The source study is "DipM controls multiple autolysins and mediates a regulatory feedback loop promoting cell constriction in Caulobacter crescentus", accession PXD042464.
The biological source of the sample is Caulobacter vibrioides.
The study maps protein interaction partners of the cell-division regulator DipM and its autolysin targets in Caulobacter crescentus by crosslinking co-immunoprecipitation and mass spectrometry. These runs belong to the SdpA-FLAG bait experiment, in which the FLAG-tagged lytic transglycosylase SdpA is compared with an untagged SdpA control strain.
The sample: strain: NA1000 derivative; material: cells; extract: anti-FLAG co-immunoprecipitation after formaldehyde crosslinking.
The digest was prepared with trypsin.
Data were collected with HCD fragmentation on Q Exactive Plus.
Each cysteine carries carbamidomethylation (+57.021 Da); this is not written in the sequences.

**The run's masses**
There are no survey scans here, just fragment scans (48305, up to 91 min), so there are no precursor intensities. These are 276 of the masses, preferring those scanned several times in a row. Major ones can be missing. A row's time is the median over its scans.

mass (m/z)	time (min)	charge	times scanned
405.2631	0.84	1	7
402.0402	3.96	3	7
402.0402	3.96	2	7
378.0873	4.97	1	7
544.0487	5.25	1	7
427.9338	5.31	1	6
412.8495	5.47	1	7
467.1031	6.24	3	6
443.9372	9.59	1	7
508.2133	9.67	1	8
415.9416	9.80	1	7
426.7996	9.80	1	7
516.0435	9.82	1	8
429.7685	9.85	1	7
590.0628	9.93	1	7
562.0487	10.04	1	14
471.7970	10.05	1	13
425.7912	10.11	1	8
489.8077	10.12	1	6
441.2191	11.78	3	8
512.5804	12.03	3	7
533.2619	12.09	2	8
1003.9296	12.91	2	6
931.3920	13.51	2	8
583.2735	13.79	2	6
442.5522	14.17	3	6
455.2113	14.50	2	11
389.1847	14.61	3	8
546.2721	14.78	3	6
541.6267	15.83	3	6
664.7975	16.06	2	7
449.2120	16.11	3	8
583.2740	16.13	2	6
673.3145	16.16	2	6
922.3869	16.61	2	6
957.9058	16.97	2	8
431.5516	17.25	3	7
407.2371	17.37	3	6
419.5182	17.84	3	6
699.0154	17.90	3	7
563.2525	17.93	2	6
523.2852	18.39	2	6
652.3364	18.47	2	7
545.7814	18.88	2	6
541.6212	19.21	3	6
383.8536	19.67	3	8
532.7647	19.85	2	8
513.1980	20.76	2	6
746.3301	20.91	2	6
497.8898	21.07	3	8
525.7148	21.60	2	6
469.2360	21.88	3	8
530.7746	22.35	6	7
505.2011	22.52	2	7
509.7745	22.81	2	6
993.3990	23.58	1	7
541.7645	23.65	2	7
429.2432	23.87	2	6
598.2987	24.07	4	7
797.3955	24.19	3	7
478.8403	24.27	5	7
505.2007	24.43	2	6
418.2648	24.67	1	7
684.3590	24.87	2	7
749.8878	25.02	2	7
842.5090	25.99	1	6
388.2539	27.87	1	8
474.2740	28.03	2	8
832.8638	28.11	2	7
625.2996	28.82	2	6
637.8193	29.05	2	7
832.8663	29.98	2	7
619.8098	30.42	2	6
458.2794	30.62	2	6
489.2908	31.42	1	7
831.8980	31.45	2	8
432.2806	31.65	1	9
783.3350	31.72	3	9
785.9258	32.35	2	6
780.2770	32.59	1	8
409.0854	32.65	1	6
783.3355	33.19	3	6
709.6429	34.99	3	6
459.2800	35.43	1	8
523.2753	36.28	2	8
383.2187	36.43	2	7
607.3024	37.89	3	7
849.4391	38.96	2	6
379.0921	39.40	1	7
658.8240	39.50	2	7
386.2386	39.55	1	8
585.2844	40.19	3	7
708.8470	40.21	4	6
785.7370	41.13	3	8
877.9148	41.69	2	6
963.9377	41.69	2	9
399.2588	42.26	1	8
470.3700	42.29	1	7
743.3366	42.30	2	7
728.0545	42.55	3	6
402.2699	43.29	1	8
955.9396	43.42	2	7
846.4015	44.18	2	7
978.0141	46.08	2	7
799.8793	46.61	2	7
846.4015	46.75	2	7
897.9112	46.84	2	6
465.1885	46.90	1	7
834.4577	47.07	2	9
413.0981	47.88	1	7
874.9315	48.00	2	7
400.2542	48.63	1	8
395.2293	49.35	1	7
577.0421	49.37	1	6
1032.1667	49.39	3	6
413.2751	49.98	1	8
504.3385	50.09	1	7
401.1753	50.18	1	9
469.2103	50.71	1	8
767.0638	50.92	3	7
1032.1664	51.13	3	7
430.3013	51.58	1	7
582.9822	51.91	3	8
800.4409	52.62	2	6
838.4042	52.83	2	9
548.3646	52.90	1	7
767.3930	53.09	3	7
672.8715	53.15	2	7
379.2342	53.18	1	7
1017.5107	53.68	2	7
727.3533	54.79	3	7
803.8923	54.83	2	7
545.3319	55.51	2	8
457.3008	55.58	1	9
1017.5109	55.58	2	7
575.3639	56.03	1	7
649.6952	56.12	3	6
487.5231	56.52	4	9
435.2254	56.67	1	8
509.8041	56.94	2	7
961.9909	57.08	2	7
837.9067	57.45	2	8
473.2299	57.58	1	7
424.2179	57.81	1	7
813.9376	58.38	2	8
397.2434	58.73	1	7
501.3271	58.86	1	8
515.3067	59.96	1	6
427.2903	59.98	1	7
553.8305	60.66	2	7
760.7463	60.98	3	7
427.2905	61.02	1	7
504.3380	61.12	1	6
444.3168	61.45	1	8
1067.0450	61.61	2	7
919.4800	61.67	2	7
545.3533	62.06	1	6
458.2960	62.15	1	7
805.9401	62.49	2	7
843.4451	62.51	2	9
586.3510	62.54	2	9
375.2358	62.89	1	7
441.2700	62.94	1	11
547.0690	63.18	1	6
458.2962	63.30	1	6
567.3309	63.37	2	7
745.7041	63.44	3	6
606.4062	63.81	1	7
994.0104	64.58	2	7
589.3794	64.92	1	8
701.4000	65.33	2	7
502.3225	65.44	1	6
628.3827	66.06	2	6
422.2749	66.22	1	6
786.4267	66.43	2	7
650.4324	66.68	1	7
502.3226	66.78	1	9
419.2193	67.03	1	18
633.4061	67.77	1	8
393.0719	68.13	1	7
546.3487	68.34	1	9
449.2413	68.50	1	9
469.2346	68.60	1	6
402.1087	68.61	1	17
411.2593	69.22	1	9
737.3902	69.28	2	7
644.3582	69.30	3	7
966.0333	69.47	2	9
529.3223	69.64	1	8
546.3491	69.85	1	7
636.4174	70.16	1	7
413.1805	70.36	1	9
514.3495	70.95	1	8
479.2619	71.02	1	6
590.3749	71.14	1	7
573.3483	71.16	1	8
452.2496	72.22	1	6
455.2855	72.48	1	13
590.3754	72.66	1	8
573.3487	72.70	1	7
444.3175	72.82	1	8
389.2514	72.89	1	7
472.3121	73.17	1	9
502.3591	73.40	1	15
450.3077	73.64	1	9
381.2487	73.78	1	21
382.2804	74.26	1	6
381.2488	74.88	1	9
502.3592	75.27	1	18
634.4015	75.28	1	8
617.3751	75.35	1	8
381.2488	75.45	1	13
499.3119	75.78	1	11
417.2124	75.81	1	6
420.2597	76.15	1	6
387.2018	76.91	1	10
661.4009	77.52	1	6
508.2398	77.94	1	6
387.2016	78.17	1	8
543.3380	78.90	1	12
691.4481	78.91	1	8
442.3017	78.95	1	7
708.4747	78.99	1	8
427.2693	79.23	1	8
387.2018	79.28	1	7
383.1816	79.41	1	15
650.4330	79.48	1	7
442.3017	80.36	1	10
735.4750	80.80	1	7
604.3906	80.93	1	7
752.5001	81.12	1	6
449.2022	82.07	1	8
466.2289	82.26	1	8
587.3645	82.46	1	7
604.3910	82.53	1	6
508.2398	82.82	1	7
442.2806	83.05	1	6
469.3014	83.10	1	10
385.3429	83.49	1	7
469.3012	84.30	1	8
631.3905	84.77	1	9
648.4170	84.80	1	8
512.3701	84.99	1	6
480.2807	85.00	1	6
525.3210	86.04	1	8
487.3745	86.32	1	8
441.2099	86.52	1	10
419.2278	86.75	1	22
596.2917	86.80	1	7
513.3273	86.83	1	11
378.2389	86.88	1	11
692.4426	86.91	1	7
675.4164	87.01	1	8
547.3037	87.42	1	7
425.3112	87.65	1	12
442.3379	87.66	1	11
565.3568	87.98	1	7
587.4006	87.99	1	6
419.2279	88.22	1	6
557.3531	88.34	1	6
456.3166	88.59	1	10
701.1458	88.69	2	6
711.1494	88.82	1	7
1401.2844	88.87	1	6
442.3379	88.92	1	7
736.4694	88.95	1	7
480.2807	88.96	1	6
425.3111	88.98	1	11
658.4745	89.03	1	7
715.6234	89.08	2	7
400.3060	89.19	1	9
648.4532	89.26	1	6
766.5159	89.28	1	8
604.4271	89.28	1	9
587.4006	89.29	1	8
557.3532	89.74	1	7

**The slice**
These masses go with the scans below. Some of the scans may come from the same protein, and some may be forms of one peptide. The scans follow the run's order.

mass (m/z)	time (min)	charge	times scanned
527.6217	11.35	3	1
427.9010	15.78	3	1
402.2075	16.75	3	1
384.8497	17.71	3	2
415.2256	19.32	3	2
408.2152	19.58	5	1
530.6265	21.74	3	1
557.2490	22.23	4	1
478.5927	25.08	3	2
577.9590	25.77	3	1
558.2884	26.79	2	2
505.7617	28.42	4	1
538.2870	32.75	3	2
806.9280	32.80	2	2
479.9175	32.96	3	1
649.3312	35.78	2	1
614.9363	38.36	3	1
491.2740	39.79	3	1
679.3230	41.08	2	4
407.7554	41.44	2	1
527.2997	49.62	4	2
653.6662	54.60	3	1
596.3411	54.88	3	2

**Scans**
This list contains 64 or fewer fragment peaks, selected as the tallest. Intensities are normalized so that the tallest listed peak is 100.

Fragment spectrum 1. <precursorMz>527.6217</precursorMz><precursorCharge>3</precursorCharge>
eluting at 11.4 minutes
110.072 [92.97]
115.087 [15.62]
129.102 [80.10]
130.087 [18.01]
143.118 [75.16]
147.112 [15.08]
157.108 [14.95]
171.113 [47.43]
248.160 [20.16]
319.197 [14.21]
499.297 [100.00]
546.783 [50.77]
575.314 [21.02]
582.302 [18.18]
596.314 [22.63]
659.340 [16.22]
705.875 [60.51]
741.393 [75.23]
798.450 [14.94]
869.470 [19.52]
Suggested sequence: VASALRAEAHGGAAATK
How sure: near certain
Peak identities:
mz,ion
147.112,y1 +K
248.160,y2 +T
319.197,y3 +A
575.314,y7
705.875,y15^2
741.393,y16^2 +A
171.113,b2 +VA
798.450,b8
596.314,b13^2
129.102,y1-H2O
130.087,y1-NH3
143.118,a2
110.072,H immonium

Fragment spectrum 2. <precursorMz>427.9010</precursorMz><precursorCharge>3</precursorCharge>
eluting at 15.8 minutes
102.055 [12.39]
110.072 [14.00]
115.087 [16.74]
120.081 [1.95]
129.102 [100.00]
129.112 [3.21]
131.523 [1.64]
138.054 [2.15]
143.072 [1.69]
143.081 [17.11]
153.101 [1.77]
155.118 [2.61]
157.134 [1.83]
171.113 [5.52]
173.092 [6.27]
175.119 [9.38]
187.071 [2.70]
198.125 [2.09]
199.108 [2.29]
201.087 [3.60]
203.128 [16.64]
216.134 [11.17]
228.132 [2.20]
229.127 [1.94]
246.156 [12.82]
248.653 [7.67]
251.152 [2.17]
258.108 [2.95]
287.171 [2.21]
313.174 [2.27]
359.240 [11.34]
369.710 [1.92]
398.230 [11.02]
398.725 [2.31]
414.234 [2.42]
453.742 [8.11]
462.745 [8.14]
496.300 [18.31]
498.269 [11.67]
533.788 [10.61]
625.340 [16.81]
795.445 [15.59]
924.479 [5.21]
Suggested sequence: SKAAEGLEHLAR
How sure: near certain
Peak identities:
mz,ion
175.119,y1 +R
246.156,y2 +A
359.240,y3 +L
496.300,y4 +H
248.653,y4^2
625.340,y5 +E
313.174,y5^2
369.710,y6^2 +L
795.445,y7 +G
398.230,y7^2
924.479,y8 +E
462.745,y8^2
498.269,y9^2 +A
533.788,y10^2 +A
216.134,b2 +SK
287.171,b3 +A
229.127,y2-NH3
453.742,y8-H2O^2
198.125,b2-H2O
199.108,b2-NH3
115.087,AA-CO internal
143.081,AA internal
171.113,GL internal
173.092,AE-CO internal
187.071,EG internal
201.087,AE internal
251.152,HL internal
258.108,AEG internal
102.055,E immonium
110.072,H immonium
129.112,R immonium

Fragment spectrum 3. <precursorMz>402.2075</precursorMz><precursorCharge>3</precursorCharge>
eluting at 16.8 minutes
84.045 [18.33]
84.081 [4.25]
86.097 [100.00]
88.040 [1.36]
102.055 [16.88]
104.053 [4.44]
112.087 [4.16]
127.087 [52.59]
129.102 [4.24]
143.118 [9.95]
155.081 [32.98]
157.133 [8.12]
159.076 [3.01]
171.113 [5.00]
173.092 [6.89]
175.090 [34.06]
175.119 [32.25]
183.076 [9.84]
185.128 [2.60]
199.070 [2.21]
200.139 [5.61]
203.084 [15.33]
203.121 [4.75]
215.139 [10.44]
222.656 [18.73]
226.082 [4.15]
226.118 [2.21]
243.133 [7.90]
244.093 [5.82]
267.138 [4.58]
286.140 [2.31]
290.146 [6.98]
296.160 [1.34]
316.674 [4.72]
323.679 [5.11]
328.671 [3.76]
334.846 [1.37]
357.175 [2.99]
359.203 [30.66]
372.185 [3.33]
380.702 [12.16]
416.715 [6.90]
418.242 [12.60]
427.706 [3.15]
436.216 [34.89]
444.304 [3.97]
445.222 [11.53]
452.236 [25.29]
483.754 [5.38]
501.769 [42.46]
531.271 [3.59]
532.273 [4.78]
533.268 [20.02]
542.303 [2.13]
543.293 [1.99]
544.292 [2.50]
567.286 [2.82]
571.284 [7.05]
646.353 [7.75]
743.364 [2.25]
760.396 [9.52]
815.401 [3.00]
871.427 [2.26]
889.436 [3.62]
Suggested sequence: AMVADSADLRR
How sure: near certain
Peak identities:
mz,ion
175.119,y1 +R
444.304,y3 +LR
222.656,y3^2
359.203,y6^2 +SAD
416.715,y7^2 +D
452.236,y8^2 +A
501.769,y9^2 +V
334.846,y9^3
567.286,y10^2 +M
203.084,b2 +AM
542.303,y4-NH3
815.401,y7-NH3
175.090,a2
143.118,VA-CO internal
159.076,SA internal
171.113,VA internal
286.140,VAD internal
86.097,L/I immonium
88.040,D immonium
104.053,M immonium
112.087,R-NH3 immonium
Another precursor seems to contribute: EALENLDKDR, 3+, precursor 401.54. Ions: y2 290.146, y3 418.242, y4 533.268, y5 646.353, y6 760.396, y7 889.436

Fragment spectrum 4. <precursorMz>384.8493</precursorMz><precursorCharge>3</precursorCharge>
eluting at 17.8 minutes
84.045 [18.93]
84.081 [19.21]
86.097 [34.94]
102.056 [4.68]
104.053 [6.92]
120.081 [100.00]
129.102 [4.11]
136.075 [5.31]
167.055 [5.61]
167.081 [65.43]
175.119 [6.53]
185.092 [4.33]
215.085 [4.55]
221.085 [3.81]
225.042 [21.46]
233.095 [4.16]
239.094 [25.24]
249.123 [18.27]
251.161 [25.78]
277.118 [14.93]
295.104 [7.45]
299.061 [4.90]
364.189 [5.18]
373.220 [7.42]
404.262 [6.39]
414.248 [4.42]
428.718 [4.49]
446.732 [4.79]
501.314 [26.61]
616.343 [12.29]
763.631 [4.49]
Suggested sequence: EMFEDPTRK
How sure: near certain
Peak identities:
mz,ion
404.262,y3 +TRK
501.314,y4 +P
251.161,y4^2
616.343,y5 +D
446.732,y7^2 +FE
129.102,y1-H2O
364.189,y6-H2O^2
102.056,a1
233.095,a2
249.123,FE-CO internal
277.118,FE internal
84.045,E-H2O immonium
84.081,K-NH3 immonium
104.053,M immonium
120.081,F immonium

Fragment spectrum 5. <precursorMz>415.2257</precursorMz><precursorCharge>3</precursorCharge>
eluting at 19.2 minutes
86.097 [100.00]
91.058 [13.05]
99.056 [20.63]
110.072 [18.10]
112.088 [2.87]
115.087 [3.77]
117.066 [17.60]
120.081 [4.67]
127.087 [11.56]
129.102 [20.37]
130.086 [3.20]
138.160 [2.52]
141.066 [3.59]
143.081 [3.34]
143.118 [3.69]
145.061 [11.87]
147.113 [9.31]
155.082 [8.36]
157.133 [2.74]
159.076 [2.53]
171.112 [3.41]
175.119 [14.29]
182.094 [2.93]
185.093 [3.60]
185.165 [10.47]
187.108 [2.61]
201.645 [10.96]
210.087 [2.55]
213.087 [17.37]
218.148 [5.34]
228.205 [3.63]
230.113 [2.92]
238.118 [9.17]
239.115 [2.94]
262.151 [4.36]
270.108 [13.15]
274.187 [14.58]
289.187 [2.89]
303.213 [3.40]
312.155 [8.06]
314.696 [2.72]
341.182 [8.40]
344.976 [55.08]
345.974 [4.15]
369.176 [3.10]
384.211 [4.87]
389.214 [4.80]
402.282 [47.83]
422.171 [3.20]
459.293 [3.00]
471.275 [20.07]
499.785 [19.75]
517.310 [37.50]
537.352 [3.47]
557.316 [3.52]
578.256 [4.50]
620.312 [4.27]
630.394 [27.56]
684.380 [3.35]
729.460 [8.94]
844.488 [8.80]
Suggested sequence: GSTGPDVIDVRK
How sure: near certain
Peak identities:
mz,ion
147.113,y1 +K
303.213,y2 +R
402.282,y3 +V
201.645,y3^2
517.310,y4 +D
630.394,y5 +I
729.460,y6 +V
844.488,y7 +D
471.275,y8^2 +P
499.785,y9^2 +G
145.061,b2 +GS
129.102,y1-H2O
130.086,y1-NH3
117.066,a2
127.087,GP-CO internal
141.066,TG-H2O internal
155.082,GP internal
159.076,TG internal
185.093,PD-CO internal
213.087,PD internal
270.108,GPD internal
312.155,PDV internal
369.176,GPDV internal
86.097,L/I immonium
112.088,R-NH3 immonium

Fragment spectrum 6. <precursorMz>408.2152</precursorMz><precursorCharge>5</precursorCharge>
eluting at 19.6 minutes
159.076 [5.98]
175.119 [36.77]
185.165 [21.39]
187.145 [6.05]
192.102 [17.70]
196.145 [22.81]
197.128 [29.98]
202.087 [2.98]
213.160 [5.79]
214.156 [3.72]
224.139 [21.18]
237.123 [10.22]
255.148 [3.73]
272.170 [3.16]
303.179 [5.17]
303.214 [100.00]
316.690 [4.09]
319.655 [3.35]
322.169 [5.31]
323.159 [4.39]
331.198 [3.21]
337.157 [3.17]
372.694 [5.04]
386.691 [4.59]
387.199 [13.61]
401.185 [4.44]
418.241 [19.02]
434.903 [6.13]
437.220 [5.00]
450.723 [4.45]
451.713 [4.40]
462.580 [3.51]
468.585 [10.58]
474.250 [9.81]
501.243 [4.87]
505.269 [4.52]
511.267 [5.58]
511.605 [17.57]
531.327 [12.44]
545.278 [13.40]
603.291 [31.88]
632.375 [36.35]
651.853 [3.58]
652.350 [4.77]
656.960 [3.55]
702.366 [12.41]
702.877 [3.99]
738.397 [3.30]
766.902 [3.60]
Suggested sequence: QLYTGATHRDYVTLDKR
How sure: near certain
Peak identities:
mz,ion
175.119,y1 +R
303.214,y2 +K
418.241,y3 +D
531.327,y4 +L
632.375,y5 +T
316.690,y5^2
505.269,y8^2 +DYV
651.853,y10^2 +HR
434.903,y10^3
702.366,y11^2 +T
468.585,y11^3
511.267,y13^3 +GA
224.139,b2-H2O
387.199,b3-H2O
545.278,b5-H2O
214.156,a2
159.076,TG internal
652.350,y10^2 iso1

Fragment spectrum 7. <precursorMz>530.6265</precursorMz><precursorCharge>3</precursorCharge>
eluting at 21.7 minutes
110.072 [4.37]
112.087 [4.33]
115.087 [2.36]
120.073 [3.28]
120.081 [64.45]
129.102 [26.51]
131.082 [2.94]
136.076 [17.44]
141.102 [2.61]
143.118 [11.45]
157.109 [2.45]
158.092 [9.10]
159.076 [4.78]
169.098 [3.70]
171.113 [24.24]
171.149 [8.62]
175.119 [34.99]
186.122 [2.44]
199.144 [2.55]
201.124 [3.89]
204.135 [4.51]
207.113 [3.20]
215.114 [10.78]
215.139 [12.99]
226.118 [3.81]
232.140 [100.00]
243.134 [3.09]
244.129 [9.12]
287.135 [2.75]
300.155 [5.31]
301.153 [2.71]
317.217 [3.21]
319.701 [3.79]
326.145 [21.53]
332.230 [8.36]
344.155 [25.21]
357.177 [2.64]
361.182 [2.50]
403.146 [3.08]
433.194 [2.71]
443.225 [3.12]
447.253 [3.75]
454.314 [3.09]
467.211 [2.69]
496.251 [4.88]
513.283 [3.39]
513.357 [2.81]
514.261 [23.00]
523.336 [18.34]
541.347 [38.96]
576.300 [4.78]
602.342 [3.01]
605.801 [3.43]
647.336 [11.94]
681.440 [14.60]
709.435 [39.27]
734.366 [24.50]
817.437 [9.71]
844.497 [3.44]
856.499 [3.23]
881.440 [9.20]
Suggested sequence: RLIASPAFSAEDKGK
How sure: near certain
Peak identities:
mz,ion
204.135,y2 +GK
332.230,y3 +K
447.253,y4 +D
576.300,y5 +E
647.336,y6 +A
734.366,y7 +S
881.440,y8 +F
454.314,b4
541.347,b5 +S
319.701,b6^2 +P
709.435,b7 +A
856.499,b8 +F
129.102,y1-H2O
186.122,y2-H2O
523.336,b5-H2O
681.440,a7
301.153,DKG internal
403.146,SAED internal
112.087,R-NH3 immonium
120.081,F immonium

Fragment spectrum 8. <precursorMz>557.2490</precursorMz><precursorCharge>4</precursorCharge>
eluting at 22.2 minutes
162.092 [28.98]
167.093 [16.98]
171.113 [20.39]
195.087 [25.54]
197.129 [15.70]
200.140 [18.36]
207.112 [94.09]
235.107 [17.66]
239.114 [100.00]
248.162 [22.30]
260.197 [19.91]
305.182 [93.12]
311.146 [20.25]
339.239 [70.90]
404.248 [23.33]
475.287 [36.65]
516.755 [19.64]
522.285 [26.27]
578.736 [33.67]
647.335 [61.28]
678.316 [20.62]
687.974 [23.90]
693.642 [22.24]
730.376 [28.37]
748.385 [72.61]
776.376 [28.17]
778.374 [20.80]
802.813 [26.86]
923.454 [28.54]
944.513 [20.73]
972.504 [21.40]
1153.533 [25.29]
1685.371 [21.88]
Suggested sequence: FSGGHADYTHTEFEGDAVGTK
How sure: near certain
Peak identities:
mz,ion
248.162,y2 +TK
305.182,y3 +G
404.248,y4 +V
475.287,y5 +A
647.335,y7 +GD
776.376,y8 +E
923.454,y9 +F
1153.533,y11 +TE
693.642,y20^3
235.107,b2 +FS
578.736,b11-H2O^2
207.112,a2
167.093,GH-CO internal
171.113,AV internal
195.087,GH internal
239.114,TH internal

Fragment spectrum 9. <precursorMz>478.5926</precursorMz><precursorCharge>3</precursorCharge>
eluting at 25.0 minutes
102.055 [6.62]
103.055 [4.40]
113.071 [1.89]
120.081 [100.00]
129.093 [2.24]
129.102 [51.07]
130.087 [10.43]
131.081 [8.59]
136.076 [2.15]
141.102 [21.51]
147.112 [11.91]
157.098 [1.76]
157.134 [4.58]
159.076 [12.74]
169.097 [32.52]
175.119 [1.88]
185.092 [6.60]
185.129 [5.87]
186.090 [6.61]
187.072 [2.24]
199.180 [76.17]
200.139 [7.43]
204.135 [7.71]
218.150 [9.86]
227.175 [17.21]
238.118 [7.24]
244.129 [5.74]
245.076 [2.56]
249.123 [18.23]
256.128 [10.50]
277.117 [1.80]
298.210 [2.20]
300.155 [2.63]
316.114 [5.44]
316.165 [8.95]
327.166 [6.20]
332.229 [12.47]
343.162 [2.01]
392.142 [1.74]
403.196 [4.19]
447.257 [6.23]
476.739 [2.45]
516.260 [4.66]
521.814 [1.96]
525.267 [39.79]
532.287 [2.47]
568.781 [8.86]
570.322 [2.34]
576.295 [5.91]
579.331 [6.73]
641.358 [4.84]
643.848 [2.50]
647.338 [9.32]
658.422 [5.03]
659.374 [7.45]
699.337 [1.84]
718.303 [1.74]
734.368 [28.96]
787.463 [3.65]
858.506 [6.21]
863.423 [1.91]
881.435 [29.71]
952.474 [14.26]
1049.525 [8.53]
Compared with scan 7, this peptide measures about 156.10 Da lighter. Shared peaks include scan 7's y2, y3, y4, y5, y6, y7 and y8. Moved by the same mass: that scan's b4 to 298.210 (b3 here).
Suggested sequence: LIASPAFSAEDKGK
How sure: near certain
Peak identities:
mz,ion
147.112,y1 +K
204.135,y2 +G
332.229,y3 +K
447.257,y4 +D
576.295,y5 +E
647.338,y6 +A
734.368,y7 +S
881.435,y8 +F
952.474,y9 +A
476.739,y9^2
1049.525,y10 +P
525.267,y10^2
568.781,y11^2 +S
227.175,b2 +LI
298.210,b3 +A
129.102,y1-H2O
130.087,y1-NH3
863.423,y8-H2O
516.260,y10-H2O^2
199.180,a2
131.081,AS-CO internal
141.102,PA-CO internal
157.098,SP-CO internal
157.134,IA-CO internal
159.076,AS internal
169.097,PA internal
185.092,SP internal
185.129,IA internal
238.118,ASP-H2O internal
244.129,DK internal
245.076,ED internal
256.128,ASP internal
316.114,AED internal
316.165,PAF internal
327.166,ASPA internal
403.196,SPAF internal
102.055,E immonium
120.081,F immonium

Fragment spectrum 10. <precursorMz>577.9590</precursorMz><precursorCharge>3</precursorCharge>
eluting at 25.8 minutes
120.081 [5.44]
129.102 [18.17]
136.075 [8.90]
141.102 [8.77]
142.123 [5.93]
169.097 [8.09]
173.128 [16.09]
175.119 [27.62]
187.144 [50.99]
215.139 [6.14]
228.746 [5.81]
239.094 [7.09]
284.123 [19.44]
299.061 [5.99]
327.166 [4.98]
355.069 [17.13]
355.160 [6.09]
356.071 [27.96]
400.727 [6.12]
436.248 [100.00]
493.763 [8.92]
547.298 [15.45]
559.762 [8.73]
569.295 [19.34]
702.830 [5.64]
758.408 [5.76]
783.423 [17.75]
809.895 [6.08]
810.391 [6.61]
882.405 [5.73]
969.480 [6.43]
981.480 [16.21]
Suggested sequence: unidentified

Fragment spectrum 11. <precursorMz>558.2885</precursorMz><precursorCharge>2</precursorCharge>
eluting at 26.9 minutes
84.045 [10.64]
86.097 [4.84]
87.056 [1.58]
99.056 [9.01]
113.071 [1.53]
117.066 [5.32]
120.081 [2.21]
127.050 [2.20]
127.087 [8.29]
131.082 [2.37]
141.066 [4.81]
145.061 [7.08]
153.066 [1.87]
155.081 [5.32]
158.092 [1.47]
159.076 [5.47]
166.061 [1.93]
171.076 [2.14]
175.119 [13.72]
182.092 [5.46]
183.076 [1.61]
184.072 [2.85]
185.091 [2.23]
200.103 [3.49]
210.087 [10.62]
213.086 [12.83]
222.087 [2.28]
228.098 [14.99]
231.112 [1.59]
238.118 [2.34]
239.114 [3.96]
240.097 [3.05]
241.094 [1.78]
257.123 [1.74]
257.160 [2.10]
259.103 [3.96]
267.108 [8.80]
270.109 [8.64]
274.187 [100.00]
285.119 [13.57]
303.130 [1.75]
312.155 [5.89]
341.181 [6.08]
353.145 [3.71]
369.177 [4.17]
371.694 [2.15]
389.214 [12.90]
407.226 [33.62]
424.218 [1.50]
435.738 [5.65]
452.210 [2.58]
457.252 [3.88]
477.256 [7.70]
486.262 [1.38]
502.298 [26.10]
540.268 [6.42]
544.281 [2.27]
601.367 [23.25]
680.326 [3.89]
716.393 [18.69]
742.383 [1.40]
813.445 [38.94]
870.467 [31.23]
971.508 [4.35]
Against scan 5, this peptide measures about 128.09 Da lighter. Recurring here: scan 5's b2. Shifted by that mass: that scan's y2 to 175.119 (y1 here), y3 to 274.187 (y2 here), y4 to 389.214 (y3 here), y5 to 502.298 (y4 here), y6 to 601.367 (y5 here).
Suggested sequence: GSTGPDVIDVR
How sure: near certain
Peak identities:
mz,ion
175.119,y1 +R
274.187,y2 +V
389.214,y3 +D
502.298,y4 +I
601.367,y5 +V
716.393,y6 +D
813.445,y7 +P
407.226,y7^2
870.467,y8 +G
435.738,y8^2
971.508,y9 +T
486.262,y9^2
145.061,b2 +GS
303.130,b4 +TG
158.092,y1-NH3
257.160,y2-NH3
477.256,y9-H2O^2
127.050,b2-H2O
228.098,b3-H2O
285.119,b4-H2O
117.066,a2
127.087,GP-CO internal
131.082,TG-CO internal
141.066,TG-H2O internal
155.081,GP internal
159.076,TG internal
185.091,PD-CO internal
213.086,PD internal
270.109,GPD internal
312.155,PDV internal
369.177,GPDV internal
540.268,PDVID internal
86.097,L/I immonium

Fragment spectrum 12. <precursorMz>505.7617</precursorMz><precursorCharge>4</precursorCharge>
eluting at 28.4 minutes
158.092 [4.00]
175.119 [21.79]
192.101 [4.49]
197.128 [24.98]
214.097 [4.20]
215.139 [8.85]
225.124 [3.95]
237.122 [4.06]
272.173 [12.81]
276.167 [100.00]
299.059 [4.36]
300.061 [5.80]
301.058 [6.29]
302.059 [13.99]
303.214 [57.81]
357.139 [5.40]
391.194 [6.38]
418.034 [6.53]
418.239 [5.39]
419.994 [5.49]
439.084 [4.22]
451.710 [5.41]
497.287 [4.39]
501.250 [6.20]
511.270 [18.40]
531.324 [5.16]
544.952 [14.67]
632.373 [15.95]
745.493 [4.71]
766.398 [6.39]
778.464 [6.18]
Relative to scan 6, the neutral mass is about 17.02 Da lighter. Recurring here: that scan's y1, y2, y3, y4, y5 and y13^3.
Suggested sequence: (-17.03)-QLYTGATHRDYVTLDKR
How sure: near certain
Peak identities:
mz,ion
175.119,y1 +R
303.214,y2 +K
418.239,y3 +D
531.324,y4 +L
632.373,y5 +T
766.398,y13^2
511.270,y13^3
544.952,y14^3 +T
225.124,b2 +(-17.03)-QL
158.092,y1-NH3
197.128,a2
215.139,TL internal

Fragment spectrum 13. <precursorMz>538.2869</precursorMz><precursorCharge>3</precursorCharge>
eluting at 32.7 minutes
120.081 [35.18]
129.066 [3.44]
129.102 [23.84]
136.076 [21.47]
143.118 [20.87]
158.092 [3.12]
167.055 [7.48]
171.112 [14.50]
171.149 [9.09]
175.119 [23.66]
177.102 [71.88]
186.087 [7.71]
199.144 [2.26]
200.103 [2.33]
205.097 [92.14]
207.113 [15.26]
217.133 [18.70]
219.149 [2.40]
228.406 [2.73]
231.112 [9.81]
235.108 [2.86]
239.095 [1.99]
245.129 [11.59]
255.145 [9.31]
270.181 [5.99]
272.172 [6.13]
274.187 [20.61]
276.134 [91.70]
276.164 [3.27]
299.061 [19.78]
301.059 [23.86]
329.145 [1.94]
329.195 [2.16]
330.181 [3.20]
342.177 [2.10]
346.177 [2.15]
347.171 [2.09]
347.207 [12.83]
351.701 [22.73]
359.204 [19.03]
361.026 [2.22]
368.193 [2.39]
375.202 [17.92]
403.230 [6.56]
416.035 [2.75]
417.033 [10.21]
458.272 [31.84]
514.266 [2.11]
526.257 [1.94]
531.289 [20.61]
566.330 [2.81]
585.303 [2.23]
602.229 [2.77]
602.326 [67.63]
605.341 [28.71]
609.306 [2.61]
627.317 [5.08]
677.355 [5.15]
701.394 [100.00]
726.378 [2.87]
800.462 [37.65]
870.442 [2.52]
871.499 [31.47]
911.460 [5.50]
Suggested sequence: AYKYTVGQPFVSPR
How sure: near certain
Peak identities:
mz,ion
175.119,y1 +R
272.172,y2 +P
359.204,y3 +S
458.272,y4 +V
605.341,y5 +F
351.701,y6^2 +P
235.108,b2 +AY
627.317,b5 +KYT
726.378,b6 +V
911.460,b8 +GQ
158.092,y1-NH3
255.145,y2-NH3
342.177,y3-NH3
870.442,y8-NH3
346.177,b3-NH3
609.306,b5-H2O
207.113,a2
120.081,F immonium
136.076,Y immonium
Another precursor seems to contribute: GFAVVAQEVR, 2+, precursor 538.30. Ions: b2 205.097, y2 274.187, b3 276.134, b4 375.202, y3 403.230, y4 531.289, y5 602.326, y6 701.394, y7 800.462, y8 871.499

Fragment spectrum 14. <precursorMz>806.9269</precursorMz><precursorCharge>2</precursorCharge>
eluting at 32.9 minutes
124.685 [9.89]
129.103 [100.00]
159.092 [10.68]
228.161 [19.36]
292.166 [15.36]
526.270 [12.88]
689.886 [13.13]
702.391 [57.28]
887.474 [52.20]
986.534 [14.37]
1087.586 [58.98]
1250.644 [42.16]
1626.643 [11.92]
Suggested sequence: AYKYTVGQPFVSPR
How sure: very likely
Peak identities:
mz,ion
702.391,y6
887.474,y8 +GQ
986.534,y9 +V
1087.586,y10 +T
1250.644,y11 +Y
689.886,y12^2 +K
526.270,b4
292.166,YK internal

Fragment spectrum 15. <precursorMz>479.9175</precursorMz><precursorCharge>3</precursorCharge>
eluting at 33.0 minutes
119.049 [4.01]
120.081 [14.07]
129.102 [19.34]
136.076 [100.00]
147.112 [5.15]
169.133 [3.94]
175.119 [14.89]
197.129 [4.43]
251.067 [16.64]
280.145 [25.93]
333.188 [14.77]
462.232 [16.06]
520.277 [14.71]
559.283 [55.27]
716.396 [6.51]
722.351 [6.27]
Suggested sequence: DYKIPVYPESAR
How sure: near certain
Peak identities:
mz,ion
175.119,y1 +R
333.188,y3 +SA
462.232,y4 +E
559.283,y5 +P
280.145,y5^2
722.351,y6 +Y
520.277,b4
716.396,b6 +PV
169.133,PV-CO internal
197.129,PV internal
136.076,Y immonium

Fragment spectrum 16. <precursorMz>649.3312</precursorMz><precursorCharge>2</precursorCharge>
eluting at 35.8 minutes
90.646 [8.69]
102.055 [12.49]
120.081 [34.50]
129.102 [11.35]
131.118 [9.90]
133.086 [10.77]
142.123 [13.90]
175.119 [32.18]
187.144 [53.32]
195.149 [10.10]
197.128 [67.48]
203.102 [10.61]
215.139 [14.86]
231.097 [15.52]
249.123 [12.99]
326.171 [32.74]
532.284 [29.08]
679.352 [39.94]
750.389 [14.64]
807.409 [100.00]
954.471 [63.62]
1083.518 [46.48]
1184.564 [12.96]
Suggested sequence: ITEFGAFTQQR
How sure: near certain
Peak identities:
mz,ion
175.119,y1 +R
532.284,y4 +TQQ
679.352,y5 +F
750.389,y6 +A
807.409,y7 +G
954.471,y8 +F
1083.518,y9 +E
1184.564,y10 +T
215.139,b2 +IT
197.128,b2-H2O
326.171,b3-H2O
187.144,a2
203.102,TE-CO internal
231.097,TE internal
249.123,FT internal
102.055,E immonium
120.081,F immonium

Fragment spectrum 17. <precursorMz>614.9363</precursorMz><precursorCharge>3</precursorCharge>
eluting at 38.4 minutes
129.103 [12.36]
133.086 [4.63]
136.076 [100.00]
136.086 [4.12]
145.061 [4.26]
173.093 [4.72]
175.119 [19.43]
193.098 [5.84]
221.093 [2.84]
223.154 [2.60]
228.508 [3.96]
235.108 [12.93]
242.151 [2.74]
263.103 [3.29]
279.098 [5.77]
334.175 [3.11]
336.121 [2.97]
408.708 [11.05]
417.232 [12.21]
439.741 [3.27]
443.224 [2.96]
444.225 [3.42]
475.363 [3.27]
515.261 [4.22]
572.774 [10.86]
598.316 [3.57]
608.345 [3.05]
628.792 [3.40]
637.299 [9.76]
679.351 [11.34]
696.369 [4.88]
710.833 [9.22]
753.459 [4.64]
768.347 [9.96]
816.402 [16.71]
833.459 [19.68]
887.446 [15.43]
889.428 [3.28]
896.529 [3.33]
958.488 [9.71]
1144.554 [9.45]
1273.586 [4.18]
Suggested sequence: SGYDFEDAAAHEEFVR
How sure: near certain
Peak identities:
mz,ion
175.119,y1 +R
679.351,y5
816.402,y6 +H
408.708,y6^2
887.446,y7 +A
444.225,y7^2
958.488,y8 +A
515.261,y9^2 +A
1144.554,y10 +D
572.774,y10^2
1273.586,y11 +E
637.299,y11^2
710.833,y12^2 +F
768.347,y13^2 +D
145.061,b2 +SG
628.792,y11-NH3^2
193.098,GY-CO internal
221.093,GY internal
235.108,DF-CO internal
263.103,DF internal
279.098,YD internal
336.121,GYD internal
136.076,Y immonium

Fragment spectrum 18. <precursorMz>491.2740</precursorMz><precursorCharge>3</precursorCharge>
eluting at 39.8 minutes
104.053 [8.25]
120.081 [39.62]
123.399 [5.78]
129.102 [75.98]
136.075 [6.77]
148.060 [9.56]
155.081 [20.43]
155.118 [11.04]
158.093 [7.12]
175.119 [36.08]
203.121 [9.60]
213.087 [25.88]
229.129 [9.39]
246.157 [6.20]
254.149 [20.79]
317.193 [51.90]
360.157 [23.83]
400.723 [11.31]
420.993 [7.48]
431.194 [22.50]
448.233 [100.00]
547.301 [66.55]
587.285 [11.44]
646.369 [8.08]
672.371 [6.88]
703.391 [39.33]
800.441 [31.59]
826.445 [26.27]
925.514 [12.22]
Suggested sequence: LKPDFAPGVVMAAR
How sure: very likely
Peak identities:
mz,ion
175.119,y1 +R
246.157,y2 +A
317.193,y3 +A
448.233,y4 +M
547.301,y5 +V
646.369,y6 +V
703.391,y7 +G
800.441,y8 +P
400.723,y8^2
672.371,b6
826.445,b8 +PG
925.514,b9 +V
158.093,y1-NH3
229.129,y2-NH3
155.081,PG internal
213.087,PD internal
254.149,PGV internal
360.157,PDF internal
431.194,PDFA internal
104.053,M immonium
120.081,F immonium

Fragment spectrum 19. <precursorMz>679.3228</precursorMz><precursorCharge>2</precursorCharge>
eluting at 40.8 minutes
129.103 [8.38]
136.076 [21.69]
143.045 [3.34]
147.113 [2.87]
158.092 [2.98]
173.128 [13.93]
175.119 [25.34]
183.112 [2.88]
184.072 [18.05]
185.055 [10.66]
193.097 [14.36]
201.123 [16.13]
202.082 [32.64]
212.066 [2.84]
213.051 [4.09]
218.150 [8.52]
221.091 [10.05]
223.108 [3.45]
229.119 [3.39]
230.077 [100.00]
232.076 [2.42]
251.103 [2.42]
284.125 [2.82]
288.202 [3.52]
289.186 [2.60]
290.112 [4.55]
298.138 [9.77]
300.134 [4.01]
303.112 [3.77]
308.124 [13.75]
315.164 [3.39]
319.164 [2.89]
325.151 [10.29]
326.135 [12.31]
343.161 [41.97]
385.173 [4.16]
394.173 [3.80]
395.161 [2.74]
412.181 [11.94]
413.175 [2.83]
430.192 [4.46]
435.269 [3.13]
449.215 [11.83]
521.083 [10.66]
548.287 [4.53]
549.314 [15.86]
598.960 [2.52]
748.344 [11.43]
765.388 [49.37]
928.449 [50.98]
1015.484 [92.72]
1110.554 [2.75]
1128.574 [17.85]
Suggested sequence: NDLSYSENFLR
How sure: near certain
Peak identities:
mz,ion
175.119,y1 +R
288.202,y2 +L
435.269,y3 +F
549.314,y4 +N
765.388,y6 +SE
928.449,y7 +Y
1015.484,y8 +S
1128.574,y9 +L
230.077,b2 +ND
343.161,b3 +L
430.192,b4 +S
158.092,y1-NH3
1110.554,y9-H2O
212.066,b2-H2O
213.051,b2-NH3
325.151,b3-H2O
326.135,b3-NH3
412.181,b4-H2O
202.082,a2
315.164,a3
173.128,LS-CO internal
183.112,LS-H2O internal
201.123,LS internal
223.108,SY-CO internal
229.119,DL internal
251.103,SY internal
136.076,Y immonium

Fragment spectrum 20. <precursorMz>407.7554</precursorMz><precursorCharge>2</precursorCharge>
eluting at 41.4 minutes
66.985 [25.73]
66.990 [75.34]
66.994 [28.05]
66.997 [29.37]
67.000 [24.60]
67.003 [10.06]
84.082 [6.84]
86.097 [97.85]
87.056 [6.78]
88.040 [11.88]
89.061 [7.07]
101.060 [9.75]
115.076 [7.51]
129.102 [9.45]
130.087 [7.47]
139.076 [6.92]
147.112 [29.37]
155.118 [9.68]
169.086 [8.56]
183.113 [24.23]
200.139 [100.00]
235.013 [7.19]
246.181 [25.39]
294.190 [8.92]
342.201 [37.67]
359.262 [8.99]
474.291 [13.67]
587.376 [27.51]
Suggested sequence: NIIDLVK
How sure: near certain
Peak identities:
mz,ion
147.112,y1 +K
246.181,y2 +V
359.262,y3 +L
474.291,y4 +D
587.376,y5 +I
294.190,y5^2
129.102,y1-H2O
130.087,y1-NH3
87.056,a1
200.139,a2
342.201,IID internal
84.082,K-NH3 immonium
86.097,L/I immonium
88.040,D immonium

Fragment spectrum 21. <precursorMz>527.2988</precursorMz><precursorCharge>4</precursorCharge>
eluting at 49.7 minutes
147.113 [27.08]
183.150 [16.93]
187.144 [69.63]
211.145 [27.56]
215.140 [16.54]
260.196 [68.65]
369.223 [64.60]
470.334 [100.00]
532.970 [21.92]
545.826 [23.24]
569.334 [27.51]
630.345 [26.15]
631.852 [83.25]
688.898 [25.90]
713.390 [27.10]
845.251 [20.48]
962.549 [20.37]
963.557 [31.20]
Suggested sequence: TDKATLTIGDKSYELPILK
How sure: very likely
Peak identities:
mz,ion
147.113,y1 +K
260.196,y2 +L
187.144,y3^2 +I
470.334,y4 +P
962.549,y8
545.826,y9^2 +K
631.852,y11^2 +GD
630.345,b6
713.390,b7-H2O
183.150,LP-CO internal
211.145,LP internal
215.140,TL internal

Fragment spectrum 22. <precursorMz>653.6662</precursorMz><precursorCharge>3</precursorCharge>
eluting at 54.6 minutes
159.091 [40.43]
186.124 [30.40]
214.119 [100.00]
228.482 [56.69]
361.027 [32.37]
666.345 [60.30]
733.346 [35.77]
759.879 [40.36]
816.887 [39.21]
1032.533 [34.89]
Suggested sequence: GGVIDWGELSLVEEKGDR
How sure: very likely
Peak identities:
mz,ion
733.346,y6
1032.533,y9 +SLV
666.345,y12^2 +GEL
816.887,y14^2 +DW
214.119,b3 +GGV
186.124,a3
159.091,W immonium

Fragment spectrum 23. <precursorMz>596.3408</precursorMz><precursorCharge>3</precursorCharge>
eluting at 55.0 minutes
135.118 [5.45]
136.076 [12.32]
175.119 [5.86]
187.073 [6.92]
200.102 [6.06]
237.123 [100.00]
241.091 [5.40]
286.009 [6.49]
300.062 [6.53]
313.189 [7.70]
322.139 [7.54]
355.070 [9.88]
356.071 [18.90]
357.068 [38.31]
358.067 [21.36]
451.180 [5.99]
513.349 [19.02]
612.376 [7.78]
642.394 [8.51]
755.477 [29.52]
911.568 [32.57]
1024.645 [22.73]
Suggested sequence: TYGEIGAALGVIEPLKR
How sure: near certain
Peak identities:
mz,ion
175.119,y1 +R
513.349,y4 +PLK
642.394,y5 +E
755.477,y6 +I
911.568,y8 +GV
1024.645,y9 +L
612.376,y12^2 +GAA
322.139,b3 +TYG
451.180,b4 +E
313.189,y5-NH3^2
237.123,a2
187.073,GE internal
200.102,GAA internal
136.076,Y immonium

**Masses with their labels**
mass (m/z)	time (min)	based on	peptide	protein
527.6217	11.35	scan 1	VASALRAEAHGGAAATK	PAS-containing EAL phosphodiesterase (A0A0H3C782)
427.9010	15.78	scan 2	SKAAEGLEHLAR	cpaE
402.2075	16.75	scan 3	AMVADSADLRR	atpH
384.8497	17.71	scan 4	EMFEDPTRK	Citrate synthase (A0A0H3C985)
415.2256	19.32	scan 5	GSTGPDVIDVRK	Citrate synthase (A0A0H3C985)
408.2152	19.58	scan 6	QLYTGATHRDYVTLDKR	Citrate synthase (A0A0H3C985)
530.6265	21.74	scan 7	RLIASPAFSAEDKGK	atpH
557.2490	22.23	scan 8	FSGGHADYTHTEFEGDAVGTK	TonB-dependent receptor (A0A0H3C421)
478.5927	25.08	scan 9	LIASPAFSAEDKGK	atpH
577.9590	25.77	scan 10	unknown	-
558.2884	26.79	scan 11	GSTGPDVIDVR	Citrate synthase (A0A0H3C985)
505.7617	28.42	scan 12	(-17.03)-QLYTGATHRDYVTLDKR	Citrate synthase (A0A0H3C985)
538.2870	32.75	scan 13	AYKYTVGQPFVSPR	Citrate synthase (A0A0H3C985)
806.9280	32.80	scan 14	AYKYTVGQPFVSPR	Citrate synthase (A0A0H3C985)
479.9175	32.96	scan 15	DYKIPVYPESAR	TonB-dependent receptor (A0A0H3C421)
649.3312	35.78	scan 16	ITEFGAFTQQR	TonB-dependent receptor (A0A0H3C421)
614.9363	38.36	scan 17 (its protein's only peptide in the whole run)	SGYDFEDAAAHEEFVR	cspD (rests on one peptide)
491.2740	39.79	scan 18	LKPDFAPGVVMAAR	HemY domain membrane protein (A0A0H3C3P8)
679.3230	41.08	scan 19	NDLSYSENFLR	Citrate synthase (A0A0H3C985)
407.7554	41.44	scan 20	NIIDLVK	cpaE
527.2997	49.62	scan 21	TDKATLTIGDKSYELPILK	Citrate synthase (A0A0H3C985)
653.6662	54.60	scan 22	GGVIDWGELSLVEEKGDR	Methyltransferase (A0A0H3C7H4)
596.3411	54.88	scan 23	TYGEIGAALGVIEPLKR	spt

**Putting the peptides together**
- Scans 2 and 20: 2 peptides of Pilus assembly ATPase CpaE (cpaE, A0A0H3CAK9). These scans cover residues 412-418 and 483-494 of its 517 residues.
- Scans 3, 7 and 9: 3 peptides of ATP synthase subunit delta (atpH, B8H5I3). These scans cover residues 40-64 of its 184 residues.
- Scans 4, 5, 6, 11, 12, 13, 14, 19 and 21: 7 peptides of Citrate synthase (CCNA_01983, A0A0H3C985). These scans cover residues 2-32, 175-199, 396-404 and 410-426 of its 426 residues.
- Scans 8, 15 and 16: 3 peptides of TonB-dependent receptor (CCNA_00214, A0A0H3C421). These scans cover residues 215-226, 326-346 and 393-403 of its 681 residues.